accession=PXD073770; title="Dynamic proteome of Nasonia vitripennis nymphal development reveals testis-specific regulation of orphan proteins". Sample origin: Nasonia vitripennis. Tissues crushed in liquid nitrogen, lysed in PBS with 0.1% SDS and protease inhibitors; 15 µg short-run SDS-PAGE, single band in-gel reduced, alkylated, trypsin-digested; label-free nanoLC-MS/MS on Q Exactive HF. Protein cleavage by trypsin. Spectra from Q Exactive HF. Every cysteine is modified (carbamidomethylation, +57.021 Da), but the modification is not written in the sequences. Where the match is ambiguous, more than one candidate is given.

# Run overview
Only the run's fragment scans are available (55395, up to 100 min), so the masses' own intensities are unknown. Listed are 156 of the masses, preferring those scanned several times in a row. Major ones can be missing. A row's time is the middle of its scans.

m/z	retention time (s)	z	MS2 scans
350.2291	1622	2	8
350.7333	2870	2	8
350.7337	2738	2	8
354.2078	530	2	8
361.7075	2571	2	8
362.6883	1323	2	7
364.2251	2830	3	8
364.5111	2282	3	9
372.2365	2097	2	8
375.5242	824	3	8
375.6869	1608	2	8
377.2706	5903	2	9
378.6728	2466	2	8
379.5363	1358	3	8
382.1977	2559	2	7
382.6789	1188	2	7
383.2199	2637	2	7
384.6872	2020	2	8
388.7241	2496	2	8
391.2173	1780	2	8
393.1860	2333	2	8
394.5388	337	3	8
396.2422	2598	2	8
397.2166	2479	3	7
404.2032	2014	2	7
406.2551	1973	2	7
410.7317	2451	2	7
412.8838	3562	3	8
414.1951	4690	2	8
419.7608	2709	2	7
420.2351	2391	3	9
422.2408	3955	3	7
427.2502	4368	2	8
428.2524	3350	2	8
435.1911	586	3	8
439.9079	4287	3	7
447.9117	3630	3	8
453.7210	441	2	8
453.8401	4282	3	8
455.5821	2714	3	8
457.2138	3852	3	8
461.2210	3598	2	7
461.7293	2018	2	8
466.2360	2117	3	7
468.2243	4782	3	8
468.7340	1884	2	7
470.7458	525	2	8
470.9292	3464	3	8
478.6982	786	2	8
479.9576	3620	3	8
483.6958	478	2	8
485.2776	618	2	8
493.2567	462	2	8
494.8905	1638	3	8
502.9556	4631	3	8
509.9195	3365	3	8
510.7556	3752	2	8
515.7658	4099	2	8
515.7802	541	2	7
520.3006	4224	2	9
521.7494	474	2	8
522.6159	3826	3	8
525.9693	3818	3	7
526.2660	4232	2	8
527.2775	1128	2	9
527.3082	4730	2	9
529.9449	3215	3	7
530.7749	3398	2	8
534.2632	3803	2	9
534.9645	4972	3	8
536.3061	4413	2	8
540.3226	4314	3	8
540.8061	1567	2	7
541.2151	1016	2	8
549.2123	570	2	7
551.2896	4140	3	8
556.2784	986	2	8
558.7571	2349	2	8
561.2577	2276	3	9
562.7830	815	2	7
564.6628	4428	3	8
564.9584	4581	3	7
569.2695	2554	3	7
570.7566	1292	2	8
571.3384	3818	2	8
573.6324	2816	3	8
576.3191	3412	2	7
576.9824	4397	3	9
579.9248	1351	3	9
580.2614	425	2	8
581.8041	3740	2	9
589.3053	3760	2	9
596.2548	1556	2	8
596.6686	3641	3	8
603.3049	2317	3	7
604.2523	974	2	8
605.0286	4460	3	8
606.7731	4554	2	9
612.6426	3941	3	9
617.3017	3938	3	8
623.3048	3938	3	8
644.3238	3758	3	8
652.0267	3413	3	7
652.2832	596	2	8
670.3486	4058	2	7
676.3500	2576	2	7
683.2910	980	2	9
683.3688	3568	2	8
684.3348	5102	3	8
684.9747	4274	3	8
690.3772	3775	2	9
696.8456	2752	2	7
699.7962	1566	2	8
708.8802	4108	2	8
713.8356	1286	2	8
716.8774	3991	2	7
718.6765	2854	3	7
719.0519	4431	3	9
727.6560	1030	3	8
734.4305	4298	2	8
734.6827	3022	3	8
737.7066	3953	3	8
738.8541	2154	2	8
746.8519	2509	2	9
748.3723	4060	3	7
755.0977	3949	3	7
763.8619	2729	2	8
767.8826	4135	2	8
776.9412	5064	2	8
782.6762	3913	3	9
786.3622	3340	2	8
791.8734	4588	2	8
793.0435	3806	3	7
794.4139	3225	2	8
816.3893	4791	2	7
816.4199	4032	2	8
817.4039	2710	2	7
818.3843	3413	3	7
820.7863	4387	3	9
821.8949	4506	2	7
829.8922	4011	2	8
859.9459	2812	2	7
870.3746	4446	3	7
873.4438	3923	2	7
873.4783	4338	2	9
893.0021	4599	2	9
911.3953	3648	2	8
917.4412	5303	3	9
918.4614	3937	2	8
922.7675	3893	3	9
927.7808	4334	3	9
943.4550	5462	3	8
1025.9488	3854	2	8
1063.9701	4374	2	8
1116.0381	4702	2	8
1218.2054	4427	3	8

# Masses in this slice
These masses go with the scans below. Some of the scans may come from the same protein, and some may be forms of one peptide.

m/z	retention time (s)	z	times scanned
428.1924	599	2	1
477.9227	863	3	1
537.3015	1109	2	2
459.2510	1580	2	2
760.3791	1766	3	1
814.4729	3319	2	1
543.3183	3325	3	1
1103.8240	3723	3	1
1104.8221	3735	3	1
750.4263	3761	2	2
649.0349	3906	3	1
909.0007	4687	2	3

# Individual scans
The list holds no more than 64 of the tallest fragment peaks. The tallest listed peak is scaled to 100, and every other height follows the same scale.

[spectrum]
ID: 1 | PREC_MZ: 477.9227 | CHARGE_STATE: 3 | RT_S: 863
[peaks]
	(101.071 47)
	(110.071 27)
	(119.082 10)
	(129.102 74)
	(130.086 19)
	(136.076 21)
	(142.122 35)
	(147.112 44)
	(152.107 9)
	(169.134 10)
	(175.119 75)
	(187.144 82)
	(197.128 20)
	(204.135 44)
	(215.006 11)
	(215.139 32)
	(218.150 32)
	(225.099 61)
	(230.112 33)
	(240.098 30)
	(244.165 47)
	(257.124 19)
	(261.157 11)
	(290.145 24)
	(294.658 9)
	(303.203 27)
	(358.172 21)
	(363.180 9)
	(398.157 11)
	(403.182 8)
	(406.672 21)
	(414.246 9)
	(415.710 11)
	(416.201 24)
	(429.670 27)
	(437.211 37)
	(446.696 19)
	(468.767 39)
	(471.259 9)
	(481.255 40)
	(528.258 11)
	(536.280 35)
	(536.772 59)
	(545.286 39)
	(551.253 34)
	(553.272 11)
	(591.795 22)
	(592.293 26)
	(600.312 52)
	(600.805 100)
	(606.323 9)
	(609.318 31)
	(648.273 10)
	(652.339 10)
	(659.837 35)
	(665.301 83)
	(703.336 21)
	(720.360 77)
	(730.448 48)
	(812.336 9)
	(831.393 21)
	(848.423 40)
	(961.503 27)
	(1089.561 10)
ID: LTQQLQNESSKR
How sure: very strong
Runners-up: none in contention
Fragment ions:
y1+ +R 175.12
y5+ 606.32
y6+ +N 720.36
y7+ +Q 848.42
y8+ +L 961.50
y8++ 481.26
y9+ +Q 1089.56
y9++ 545.29
y10++ +Q 609.32
y11++ +T 659.84
b2+ +LT 215.14
b4+ +QQ 471.26
y5-H2O++ 294.66
y6-NH3+ 703.34
y7-NH3+ 831.39
y7-H2O++ 415.71
y7-NH3++ 416.20
y9-H2O++ 536.28
y9-NH3++ 536.77
y10-H2O++ 600.31
y10-NH3++ 600.81
b2-H2O+ 197.13
a2+ 187.14
internal TQ 230.11
internal QQ 257.12
internal TQQ 358.17
imm Q 101.07
Probable second peptide in the scan: SHTNIVVGK/2 at m/z 477.77, with y1+ 147.11, y2+ 204.14, b2+ 225.10, y3+ 303.20, b5+ 553.27, b6+ 652.34, y7+ 730.45

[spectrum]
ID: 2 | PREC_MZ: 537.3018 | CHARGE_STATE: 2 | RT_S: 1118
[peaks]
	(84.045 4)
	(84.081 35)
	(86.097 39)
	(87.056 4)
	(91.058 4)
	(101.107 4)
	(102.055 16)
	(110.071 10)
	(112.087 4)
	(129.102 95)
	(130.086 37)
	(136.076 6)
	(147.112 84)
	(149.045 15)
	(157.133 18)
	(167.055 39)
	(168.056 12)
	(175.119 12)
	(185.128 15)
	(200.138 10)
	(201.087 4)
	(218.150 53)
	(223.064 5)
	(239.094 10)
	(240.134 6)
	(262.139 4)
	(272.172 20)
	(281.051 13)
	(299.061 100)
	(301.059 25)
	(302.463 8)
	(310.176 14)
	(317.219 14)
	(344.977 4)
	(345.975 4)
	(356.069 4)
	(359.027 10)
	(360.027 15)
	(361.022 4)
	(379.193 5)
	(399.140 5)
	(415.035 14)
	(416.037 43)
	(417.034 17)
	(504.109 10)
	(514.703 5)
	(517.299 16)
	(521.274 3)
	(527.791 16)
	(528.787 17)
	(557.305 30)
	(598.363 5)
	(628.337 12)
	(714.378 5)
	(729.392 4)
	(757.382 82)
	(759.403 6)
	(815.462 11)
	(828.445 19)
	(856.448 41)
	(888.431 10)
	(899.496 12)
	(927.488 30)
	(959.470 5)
ID: RATLDAEVAK
How sure: very strong
Runners-up: none in contention
Fragment ions:
y1+ +K 147.11
y2+ +A 218.15
y3+ +V 317.22
y5+ +AE 517.30
b5+ 557.31
b6+ +A 628.34
b7+ +E 757.38
b7++ 379.19
b8+ +V 856.45
b9+ +A 927.49
y1-H2O+ 129.10
y1-NH3+ 130.09
y2-H2O+ 200.14
y8-H2O+ 828.45
y9-H2O+ 899.50
a7+ 729.39
parent-NH3++ 528.79
internal AE 201.09
imm E-H2O 84.05
imm K-NH3 84.08
imm L/I 86.10
imm K 101.11
imm E 102.06
imm R-NH3 112.09

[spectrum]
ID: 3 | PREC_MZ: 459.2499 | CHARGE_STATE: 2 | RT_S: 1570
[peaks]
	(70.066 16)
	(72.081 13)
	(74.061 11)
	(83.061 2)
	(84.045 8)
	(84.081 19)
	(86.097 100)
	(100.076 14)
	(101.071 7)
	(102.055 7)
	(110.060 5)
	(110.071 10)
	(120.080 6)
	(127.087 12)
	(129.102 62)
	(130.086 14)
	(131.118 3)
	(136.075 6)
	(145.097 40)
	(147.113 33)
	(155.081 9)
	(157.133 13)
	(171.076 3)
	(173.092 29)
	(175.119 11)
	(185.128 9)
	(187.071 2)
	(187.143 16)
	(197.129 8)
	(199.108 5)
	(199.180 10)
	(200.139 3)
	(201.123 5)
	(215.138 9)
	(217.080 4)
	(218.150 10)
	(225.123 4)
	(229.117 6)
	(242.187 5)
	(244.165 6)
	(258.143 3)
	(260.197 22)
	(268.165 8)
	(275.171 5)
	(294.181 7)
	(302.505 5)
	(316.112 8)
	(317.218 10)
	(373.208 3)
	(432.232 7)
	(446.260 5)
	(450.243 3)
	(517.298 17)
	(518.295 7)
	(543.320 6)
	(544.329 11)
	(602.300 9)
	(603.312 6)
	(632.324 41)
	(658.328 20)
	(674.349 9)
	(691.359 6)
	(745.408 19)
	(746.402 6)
Against scan 2, the neutral mass is about 156.10 Da lighter. Recurring here: scan 2's y1+, y2+, y3+ and y5+.
ID: ATLDAEVAK
How sure: very strong
Runners-up: none in contention
Fragment ions:
y1+ +K 147.11
y2+ +A 218.15
y3+ +V 317.22
y4+ +E 446.26
y5+ +A 517.30
y6+ +D 632.32
y7+ +L 745.41
y7++ 373.21
b2+ +AT 173.09
y1-H2O+ 129.10
y1-NH3+ 130.09
y2-H2O+ 200.14
y2-NH3+ 201.12
b2-H2O+ 155.08
b3-H2O+ 268.17
a2+ 145.10
parent-H2O++ 450.24
internal DA 187.07
internal TL-CO 187.14
internal TL-H2O 197.13
internal TL 215.14
internal LD 229.12
internal DAE 316.11
imm V 72.08
imm T 74.06
imm E-H2O 84.05
imm K-NH3 84.08
imm L/I 86.10
imm E 102.06

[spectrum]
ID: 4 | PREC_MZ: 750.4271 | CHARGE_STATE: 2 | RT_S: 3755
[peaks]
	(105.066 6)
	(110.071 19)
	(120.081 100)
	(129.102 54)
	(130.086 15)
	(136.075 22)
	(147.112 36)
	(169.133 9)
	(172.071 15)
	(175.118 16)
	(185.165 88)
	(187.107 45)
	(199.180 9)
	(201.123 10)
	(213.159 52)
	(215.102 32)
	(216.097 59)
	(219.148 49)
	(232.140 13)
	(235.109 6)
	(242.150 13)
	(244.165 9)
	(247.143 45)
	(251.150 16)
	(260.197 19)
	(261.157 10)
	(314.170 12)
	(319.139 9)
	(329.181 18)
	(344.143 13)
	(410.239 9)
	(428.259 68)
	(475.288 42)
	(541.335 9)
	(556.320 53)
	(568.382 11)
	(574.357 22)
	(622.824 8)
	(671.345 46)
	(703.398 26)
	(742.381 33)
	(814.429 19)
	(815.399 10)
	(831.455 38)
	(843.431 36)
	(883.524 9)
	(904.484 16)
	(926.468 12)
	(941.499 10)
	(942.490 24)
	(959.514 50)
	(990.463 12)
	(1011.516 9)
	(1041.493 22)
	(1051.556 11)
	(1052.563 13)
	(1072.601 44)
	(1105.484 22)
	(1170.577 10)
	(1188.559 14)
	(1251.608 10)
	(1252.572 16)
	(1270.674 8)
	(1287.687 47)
ID: LVSQLQQEVSQLK
How sure: very strong
Runners-up: none in contention
Fragment ions:
y1+ +K 147.11
y2+ +L 260.20
y4+ +SQ 475.29
y5+ +V 574.36
y6+ +E 703.40
y7+ +Q 831.46
y8+ +Q 959.51
y9+ +L 1072.60
y11+ +SQ 1287.69
b2+ +LV 213.16
b5+ +SQL 541.34
y1-H2O+ 129.10
y1-NH3+ 130.09
y7-NH3+ 814.43
y8-H2O+ 941.50
y8-NH3+ 942.49
y11-NH3+ 1270.67
b4-H2O+ 410.24
a2+ 185.17
internal SQL 329.18
Probable second peptide in the scan: VFFDM[+15.9949]TADGAPVGR/2 at m/z 749.85, with y1+ 175.12, y2+ 232.14, b2+ 247.14, y4+ 428.26, y6+ 556.32, y7+ 671.35, y8+ 742.38, y9+ 843.43, y10+ 990.46

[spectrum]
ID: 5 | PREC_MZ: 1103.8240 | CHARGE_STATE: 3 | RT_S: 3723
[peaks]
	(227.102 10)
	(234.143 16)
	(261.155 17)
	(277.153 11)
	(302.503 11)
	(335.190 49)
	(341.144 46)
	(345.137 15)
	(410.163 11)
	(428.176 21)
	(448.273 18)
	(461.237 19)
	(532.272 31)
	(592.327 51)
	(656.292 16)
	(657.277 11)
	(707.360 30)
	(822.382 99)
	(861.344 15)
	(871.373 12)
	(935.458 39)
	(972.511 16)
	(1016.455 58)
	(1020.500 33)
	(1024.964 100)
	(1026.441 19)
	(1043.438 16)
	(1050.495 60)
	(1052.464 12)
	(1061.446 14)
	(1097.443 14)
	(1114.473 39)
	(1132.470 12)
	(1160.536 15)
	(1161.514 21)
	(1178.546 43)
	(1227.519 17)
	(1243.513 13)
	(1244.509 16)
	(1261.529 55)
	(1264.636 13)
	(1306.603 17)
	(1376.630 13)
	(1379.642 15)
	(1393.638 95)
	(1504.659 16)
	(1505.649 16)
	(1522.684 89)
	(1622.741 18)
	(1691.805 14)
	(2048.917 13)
ID: NTELENCSLAEPENSVESQQDIDDGSLTSK
How sure: very strong
Runners-up: none in contention
Fragment ions:
y2+ +SK 234.14
y3+ +T 335.19
y4+ +L 448.27
y6+ +GS 592.33
y7+ +D 707.36
y8+ +D 822.38
y9+ +I 935.46
y10+ +D 1050.50
y11+ +Q 1178.55
y12+ +Q 1306.60
y13+ +S 1393.64
y14+ +E 1522.68
y19+ 2048.92
y19++ 1024.96
b3+ +NTE 345.14
b7+ 861.34
b9+ +SL 1061.45
b11+ +AE 1261.53
y11-H2O+ 1160.54
y11-NH3+ 1161.51
y14-H2O+ 1504.66
y14-NH3+ 1505.65
y19-NH3++ 1016.46
b9-H2O+ 1043.44
b10-H2O+ 1114.47
b11-H2O+ 1243.51
b11-NH3+ 1244.51
internal EP 227.10
internal PEN 341.14
internal PENS 428.18

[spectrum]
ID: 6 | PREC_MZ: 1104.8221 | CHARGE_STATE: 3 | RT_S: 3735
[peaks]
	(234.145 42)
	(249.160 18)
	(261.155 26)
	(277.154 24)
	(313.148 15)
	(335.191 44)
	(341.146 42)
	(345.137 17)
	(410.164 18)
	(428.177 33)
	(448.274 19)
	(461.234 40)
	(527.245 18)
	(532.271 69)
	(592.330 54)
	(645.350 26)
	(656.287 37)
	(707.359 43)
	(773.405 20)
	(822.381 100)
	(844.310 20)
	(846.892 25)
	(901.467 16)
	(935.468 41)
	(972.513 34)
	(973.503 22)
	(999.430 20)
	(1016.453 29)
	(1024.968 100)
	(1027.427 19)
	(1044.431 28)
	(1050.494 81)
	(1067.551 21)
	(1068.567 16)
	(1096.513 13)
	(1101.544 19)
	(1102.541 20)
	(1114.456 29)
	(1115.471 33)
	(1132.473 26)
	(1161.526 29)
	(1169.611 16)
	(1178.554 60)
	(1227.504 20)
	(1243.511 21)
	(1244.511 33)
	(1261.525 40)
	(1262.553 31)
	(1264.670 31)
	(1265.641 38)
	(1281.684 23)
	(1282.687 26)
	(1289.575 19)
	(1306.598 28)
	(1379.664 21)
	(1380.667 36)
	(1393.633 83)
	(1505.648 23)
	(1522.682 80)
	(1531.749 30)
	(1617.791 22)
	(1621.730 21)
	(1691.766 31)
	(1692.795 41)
ID: NTELENCSLAEPENSVESQQDIDDGSLTSK at M+3
How sure: strong
Runners-up: none in contention
Fragment ions:
y2+ +SK 234.15
y3+ +T 335.19
y4+ +L 448.27
y6+ +GS 592.33
y7+ +D 707.36
y8+ +D 822.38
y9+ +I 935.47
y10+ +D 1050.49
y11+ +Q 1178.55
y12+ +Q 1306.60
y13+ +S 1393.63
y14+ +E 1522.68
y15+ +V 1621.73
y19++ 1024.97
b3+ +NTE 345.14
b10+ 1132.47
b11+ +E 1261.53
y11-NH3+ 1161.53
y12-NH3+ 1289.58
y14-NH3+ 1505.65
y16-NH3+ 1691.77
y19-NH3++ 1016.45
b7-NH3+ 844.31
b9-NH3+ 1044.43
b10-NH3+ 1115.47
b11-H2O+ 1243.51
b11-NH3+ 1244.51
internal PEN 341.15
internal PENS 428.18
internal PENSV 527.25
internal PENSVE 656.29

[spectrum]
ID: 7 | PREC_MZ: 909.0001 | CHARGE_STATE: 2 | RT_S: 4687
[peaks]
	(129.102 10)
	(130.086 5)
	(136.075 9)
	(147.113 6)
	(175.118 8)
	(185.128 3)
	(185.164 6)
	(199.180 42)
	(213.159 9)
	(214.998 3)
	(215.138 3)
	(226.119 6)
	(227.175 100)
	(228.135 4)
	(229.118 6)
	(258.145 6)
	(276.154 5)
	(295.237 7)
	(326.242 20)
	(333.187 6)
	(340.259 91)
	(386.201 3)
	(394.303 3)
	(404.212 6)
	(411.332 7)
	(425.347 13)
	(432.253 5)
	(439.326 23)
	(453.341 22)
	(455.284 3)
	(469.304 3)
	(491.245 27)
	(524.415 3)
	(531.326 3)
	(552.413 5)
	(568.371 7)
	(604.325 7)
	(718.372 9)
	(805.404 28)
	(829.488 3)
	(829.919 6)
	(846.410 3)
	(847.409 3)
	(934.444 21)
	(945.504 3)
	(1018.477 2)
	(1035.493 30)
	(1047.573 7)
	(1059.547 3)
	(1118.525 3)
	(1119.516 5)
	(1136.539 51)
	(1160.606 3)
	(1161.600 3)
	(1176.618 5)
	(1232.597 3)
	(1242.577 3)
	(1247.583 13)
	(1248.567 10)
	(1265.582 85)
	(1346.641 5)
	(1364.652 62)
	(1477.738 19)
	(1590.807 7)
ID: LLLLVETTESNLSQEK
How sure: very strong
Runners-up: none in contention
Fragment ions:
y1+ +K 147.11
y2+ +E 276.15
y3+ +Q 404.21
y4+ +S 491.25
y5+ +L 604.33
y6+ +N 718.37
y7+ +S 805.40
y8+ +E 934.44
y9+ +T 1035.49
y10+ +T 1136.54
y11+ +E 1265.58
y12+ +V 1364.65
y13+ +L 1477.74
y14+ +L 1590.81
b2+ +LL 227.18
b3+ +L 340.26
b4+ +L 453.34
b5+ +V 552.41
y1-H2O+ 129.10
y1-NH3+ 130.09
y2-H2O+ 258.15
y3-H2O+ 386.20
y9-NH3+ 1018.48
y10-H2O+ 1118.53
y10-NH3+ 1119.52
y11-H2O+ 1247.58
y11-NH3+ 1248.57
y12-H2O+ 1346.64
a2+ 199.18
a4+ 425.35
a5+ 524.42
internal LV-CO 185.16
internal LV 213.16
internal NL 228.14
internal VE 229.12
internal LLV 326.24
internal LLLV 439.33
internal LLVE 455.28

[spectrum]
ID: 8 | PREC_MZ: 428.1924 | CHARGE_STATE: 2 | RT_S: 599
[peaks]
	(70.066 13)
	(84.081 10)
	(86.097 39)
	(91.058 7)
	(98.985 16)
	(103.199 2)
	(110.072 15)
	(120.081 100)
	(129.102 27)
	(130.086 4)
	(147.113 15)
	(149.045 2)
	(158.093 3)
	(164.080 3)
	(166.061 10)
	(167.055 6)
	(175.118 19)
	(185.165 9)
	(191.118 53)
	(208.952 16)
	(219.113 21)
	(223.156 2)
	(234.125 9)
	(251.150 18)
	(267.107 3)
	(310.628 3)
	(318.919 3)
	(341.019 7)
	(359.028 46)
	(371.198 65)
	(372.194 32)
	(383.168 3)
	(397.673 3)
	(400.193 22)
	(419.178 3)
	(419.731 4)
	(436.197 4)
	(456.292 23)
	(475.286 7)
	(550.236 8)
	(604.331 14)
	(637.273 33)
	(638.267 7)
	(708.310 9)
ID: FASNTCR
How sure: very strong
Runners-up: none in contention
Fragment ions:
y1+ +R 175.12
y3+ +TC 436.20
y4+ +N 550.24
y5+ +S 637.27
y6+ +A 708.31
b2+ +FA 219.11
y1-NH3+ 158.09
y4-NH3++ 267.11
y5-NH3++ 310.63
a2+ 191.12
imm F 120.08

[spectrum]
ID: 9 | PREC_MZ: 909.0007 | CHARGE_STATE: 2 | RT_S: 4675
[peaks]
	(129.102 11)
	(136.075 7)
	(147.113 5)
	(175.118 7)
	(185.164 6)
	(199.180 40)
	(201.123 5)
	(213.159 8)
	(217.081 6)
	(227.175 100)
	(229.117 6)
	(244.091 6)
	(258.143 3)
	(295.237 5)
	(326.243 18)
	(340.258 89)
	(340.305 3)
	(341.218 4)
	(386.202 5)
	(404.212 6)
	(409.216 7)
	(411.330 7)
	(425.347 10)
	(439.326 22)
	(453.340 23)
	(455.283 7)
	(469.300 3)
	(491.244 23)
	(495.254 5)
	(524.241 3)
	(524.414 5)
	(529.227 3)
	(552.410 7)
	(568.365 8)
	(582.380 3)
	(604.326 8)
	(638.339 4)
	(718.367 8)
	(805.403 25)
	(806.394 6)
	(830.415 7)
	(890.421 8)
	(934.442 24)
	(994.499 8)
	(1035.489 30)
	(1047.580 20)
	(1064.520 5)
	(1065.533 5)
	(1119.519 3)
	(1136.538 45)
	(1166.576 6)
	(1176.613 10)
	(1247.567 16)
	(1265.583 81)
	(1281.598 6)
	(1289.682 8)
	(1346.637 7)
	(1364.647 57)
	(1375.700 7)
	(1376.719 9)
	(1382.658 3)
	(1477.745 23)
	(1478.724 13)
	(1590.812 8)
Same precursor as scan 7 and at about the same time. Recurring here: that scan's y7+, y8+, y9+, y10+, y11+, y12+, y13+ and y14+.
ID: LLLLVETTESNLSQEK
How sure: very strong
Runners-up: none in contention
Fragment ions:
y1+ +K 147.11
y3+ +QE 404.21
y4+ +S 491.24
y5+ +L 604.33
y6+ +N 718.37
y7+ +S 805.40
y8+ +E 934.44
y9+ +T 1035.49
y10+ +T 1136.54
y11+ +E 1265.58
y12+ +V 1364.65
y13+ +L 1477.75
y14+ +L 1590.81
b2+ +LL 227.18
b3+ +L 340.26
b4+ +L 453.34
b5+ +V 552.41
y1-H2O+ 129.10
y2-H2O+ 258.14
y3-H2O+ 386.20
y10-NH3+ 1119.52
y11-H2O+ 1247.57
y12-H2O+ 1346.64
a2+ 199.18
a4+ 425.35
a5+ 524.41
internal LV-CO 185.16
internal LS 201.12
internal LV 213.16
internal ES 217.08
internal VE 229.12
internal LLV 326.24
internal LLLV 439.33
internal LLVE 455.28

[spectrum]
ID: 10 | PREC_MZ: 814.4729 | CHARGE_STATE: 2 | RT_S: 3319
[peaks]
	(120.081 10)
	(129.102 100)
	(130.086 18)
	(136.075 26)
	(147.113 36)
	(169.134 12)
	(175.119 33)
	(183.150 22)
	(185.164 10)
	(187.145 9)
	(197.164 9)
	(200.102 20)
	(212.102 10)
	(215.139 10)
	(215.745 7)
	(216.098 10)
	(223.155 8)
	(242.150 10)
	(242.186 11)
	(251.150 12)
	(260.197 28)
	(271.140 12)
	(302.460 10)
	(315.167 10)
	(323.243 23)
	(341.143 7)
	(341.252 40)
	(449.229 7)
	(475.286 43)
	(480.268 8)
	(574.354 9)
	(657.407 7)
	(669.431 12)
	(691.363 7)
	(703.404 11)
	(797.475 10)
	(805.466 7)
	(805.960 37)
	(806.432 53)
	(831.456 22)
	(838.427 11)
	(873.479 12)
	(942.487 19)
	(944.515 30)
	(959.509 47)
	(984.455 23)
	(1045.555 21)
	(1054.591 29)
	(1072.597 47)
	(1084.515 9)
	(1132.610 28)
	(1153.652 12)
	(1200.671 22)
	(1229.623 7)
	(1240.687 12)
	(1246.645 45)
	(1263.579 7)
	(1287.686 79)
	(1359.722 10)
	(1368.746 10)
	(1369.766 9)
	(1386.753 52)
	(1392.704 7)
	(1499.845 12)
Relative to scan 4, this peptide measures about 128.09 Da heavier. Shared peaks include scan 4's y2+, y4+, y5+, y6+, y7+, y8+, y9+ and y11+. Shifted by that mass: scan 4's b2+ to 341.25 (b3+ here), b5+ to 669.43 (b6+ here).
ID: KLVSQLQQEVSQLK
How sure: very strong
Runners-up: none in contention
Fragment ions:
y1+ +K 147.11
y2+ +L 260.20
y4+ +SQ 475.29
y5+ +V 574.35
y6+ +E 703.40
y7+ +Q 831.46
y8+ +Q 959.51
y8++ 480.27
y9+ +L 1072.60
y10+ +Q 1200.67
y11+ +S 1287.69
y12+ +V 1386.75
y13+ +L 1499.85
b2+ +KL 242.19
b3+ +V 341.25
b6+ +SQL 669.43
b7+ +Q 797.48
b9+ +QE 1054.59
b10+ +V 1153.65
b11+ +S 1240.69
b12+ +Q 1368.75
y1-H2O+ 129.10
y1-NH3+ 130.09
y8-NH3+ 942.49
b3-H2O+ 323.24
parent-H2O++ 805.47
parent-NH3++ 805.96
internal SQ 216.10
internal QL 242.15
internal VSQ 315.17
Probable second peptide in the scan: QAALNSTASELQQLR/2 at m/z 815.43, with y1+ 175.12, b2+ 200.10, b3+ 271.14, y5+ 657.41, y7+ 873.48, y8+ 944.52, y9+ 1045.56, y12+ 1359.72

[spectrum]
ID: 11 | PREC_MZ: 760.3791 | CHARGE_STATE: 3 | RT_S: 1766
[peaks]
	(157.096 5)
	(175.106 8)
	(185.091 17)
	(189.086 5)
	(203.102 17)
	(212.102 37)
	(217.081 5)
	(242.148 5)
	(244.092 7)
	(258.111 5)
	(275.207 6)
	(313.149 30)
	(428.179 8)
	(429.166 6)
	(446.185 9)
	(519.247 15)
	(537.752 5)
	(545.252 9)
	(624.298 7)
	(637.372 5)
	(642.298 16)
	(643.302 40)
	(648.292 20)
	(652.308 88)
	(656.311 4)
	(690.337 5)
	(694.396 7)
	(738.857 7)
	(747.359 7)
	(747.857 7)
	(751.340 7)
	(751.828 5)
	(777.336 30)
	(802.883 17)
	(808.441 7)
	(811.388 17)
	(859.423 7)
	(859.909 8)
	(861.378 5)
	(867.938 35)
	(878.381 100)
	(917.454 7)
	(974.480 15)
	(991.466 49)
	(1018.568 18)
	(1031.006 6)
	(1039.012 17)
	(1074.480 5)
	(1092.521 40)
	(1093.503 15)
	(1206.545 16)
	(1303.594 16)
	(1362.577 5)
ID: TTENVIQNSCNPLNGPQHKK
How sure: very strong
Runners-up: none in contention
Fragment ions:
y2+ +KK 275.21
y5+ +PQH 637.37
y6+ +G 694.40
y7+ +N 808.44
y9+ +PL 1018.57
y12++ +SCN 690.34
y13++ +N 747.36
y14++ +Q 811.39
y15++ +I 867.94
y16++ +V 917.45
y17++ +N 974.48
y18++ +E 1039.01
b2+ +TT 203.10
b4+ +EN 446.19
b5+ +V 545.25
y13-NH3++ 738.86
y14-NH3++ 802.88
y15-NH3++ 859.42
b2-H2O+ 185.09
b4-H2O+ 428.18
b4-NH3+ 429.17
a2+ 175.11
y13++ iso1 747.86
Probable second peptide in the scan: TDPNTLTEEEQSR/2 at m/z 760.35, with b2+ 217.08, y4+ 519.25, y5+ 648.29, y6+ 777.34, y7+ 878.38, y8+ 991.47, y10+ 1206.55, y11+ 1303.59

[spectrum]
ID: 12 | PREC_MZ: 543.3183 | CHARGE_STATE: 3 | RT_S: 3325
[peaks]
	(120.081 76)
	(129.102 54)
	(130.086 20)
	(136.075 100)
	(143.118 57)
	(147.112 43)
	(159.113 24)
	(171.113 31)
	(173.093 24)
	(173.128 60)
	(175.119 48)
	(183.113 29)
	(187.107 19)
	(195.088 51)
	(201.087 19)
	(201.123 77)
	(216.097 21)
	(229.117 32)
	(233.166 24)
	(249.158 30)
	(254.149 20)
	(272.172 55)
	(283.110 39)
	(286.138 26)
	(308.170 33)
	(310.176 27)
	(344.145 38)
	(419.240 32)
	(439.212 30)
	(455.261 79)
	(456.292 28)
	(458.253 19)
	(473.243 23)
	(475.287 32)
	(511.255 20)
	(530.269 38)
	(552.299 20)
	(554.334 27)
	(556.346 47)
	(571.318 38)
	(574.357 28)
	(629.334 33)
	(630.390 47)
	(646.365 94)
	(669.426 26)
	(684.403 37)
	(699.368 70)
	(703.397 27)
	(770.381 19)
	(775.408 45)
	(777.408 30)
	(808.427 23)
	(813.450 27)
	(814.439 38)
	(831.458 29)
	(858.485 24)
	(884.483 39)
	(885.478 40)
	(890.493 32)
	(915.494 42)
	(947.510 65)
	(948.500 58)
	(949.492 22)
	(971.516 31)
Same neutral mass as scan 10, in a different charge state and at about the same time. Recurring here: scan 10's b6+, y1+, y4+, y5+, y6+ and y7+.
ID: KLVSQLQQEVSQLK
How sure: strong
Runners-up: none in contention
Fragment ions:
y1+ +K 147.11
y4+ +SQL 475.29
y5+ +V 574.36
y6+ +E 703.40
y7+ +Q 831.46
b5+ 556.35
b6+ +L 669.43
y1-H2O+ 129.10
y1-NH3+ 130.09
y7-H2O+ 813.45
y7-NH3+ 814.44

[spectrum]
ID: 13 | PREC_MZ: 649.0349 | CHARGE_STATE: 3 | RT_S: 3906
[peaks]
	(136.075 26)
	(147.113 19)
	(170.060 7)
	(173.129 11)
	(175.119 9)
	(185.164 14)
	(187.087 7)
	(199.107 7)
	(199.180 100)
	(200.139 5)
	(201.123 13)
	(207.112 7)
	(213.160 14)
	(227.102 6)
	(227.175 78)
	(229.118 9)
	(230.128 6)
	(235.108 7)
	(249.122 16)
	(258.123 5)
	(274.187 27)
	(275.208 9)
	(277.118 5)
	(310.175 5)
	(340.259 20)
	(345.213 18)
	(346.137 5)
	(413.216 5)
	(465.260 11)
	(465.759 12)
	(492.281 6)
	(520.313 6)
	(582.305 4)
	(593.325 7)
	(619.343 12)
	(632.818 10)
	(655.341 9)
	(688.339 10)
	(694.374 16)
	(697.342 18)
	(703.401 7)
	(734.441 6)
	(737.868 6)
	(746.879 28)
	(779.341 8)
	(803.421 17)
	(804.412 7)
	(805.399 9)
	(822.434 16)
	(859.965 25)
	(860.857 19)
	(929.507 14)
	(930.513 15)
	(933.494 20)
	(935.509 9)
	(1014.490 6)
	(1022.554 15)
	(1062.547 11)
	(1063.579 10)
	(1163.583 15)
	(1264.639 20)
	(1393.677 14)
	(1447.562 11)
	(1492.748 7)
Against scan 9, this peptide measures about 128.10 Da heavier. Recurring here: scan 9's b2+, b3+ and y1+. Moved by the same mass: scan 9's y4+ to 619.34 (y5+ here), y7+ to 933.49 (y8+ here), y8+ to 1062.55 (y9+ here), y9+ to 1163.58 (y10+ here), y10+ to 1264.64 (y11+ here).
ID: LLLLVETTESNLSQEKK
How sure: very strong
Runners-up: none in contention
Fragment ions:
y1+ +K 147.11
y2+ +K 275.21
y5+ +SQE 619.34
y5++ 310.18
y8+ +SNL 933.49
y9+ +E 1062.55
y10+ +T 1163.58
y10++ 582.31
y11+ +T 1264.64
y11++ 632.82
y12+ +E 1393.68
y12++ 697.34
y13+ +V 1492.75
y13++ 746.88
y14++ +L 803.42
y15++ +L 859.97
b2+ +LL 227.18
b3+ +L 340.26
y12-H2O++ 688.34
y13-H2O++ 737.87
a2+ 199.18
internal LS-CO 173.13
internal LV-CO 185.16
internal LS 201.12
internal LV 213.16
internal VE 229.12

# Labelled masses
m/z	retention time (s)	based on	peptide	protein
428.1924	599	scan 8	FASNTCR	Kinectin (A0A7M7LV56)
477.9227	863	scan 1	LTQQLQNESSKR	Kinectin (A0A7M7LV56)
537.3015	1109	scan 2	RATLDAEVAK	Kinectin (A0A7M7LV56)
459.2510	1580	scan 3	ATLDAEVAK	Kinectin (A0A7M7LV56)
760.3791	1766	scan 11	TTENVIQNSCNPLNGPQHKK	Kinectin (A0A7M7LV56)
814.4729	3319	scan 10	KLVSQLQQEVSQLK	Kinectin (A0A7M7LV56)
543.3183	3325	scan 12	KLVSQLQQEVSQLK	Kinectin (A0A7M7LV56)
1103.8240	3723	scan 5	NTELENCSLAEPENSVESQQDIDDGSLTSK	Kinectin (A0A7M7LV56)
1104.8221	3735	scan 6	NTELENCSLAEPENSVESQQDIDDGSLTSK at M+3	Kinectin (A0A7M7LV56)
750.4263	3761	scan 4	LVSQLQQEVSQLK	Kinectin (A0A7M7LV56)
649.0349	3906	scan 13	LLLLVETTESNLSQEKK	Kinectin (A0A7M7LV56)
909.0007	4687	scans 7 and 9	LLLLVETTESNLSQEK	Kinectin (A0A7M7LV56)

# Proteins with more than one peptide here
- Scans 1, 2, 3, 4, 5, 6, 7, 8, 9, 10, 11, 12 and 13: 10 peptides of Kinectin (A0A7M7LV56). These scans cover residues 1069-1119 and 1165-1221 of its 1233 residues.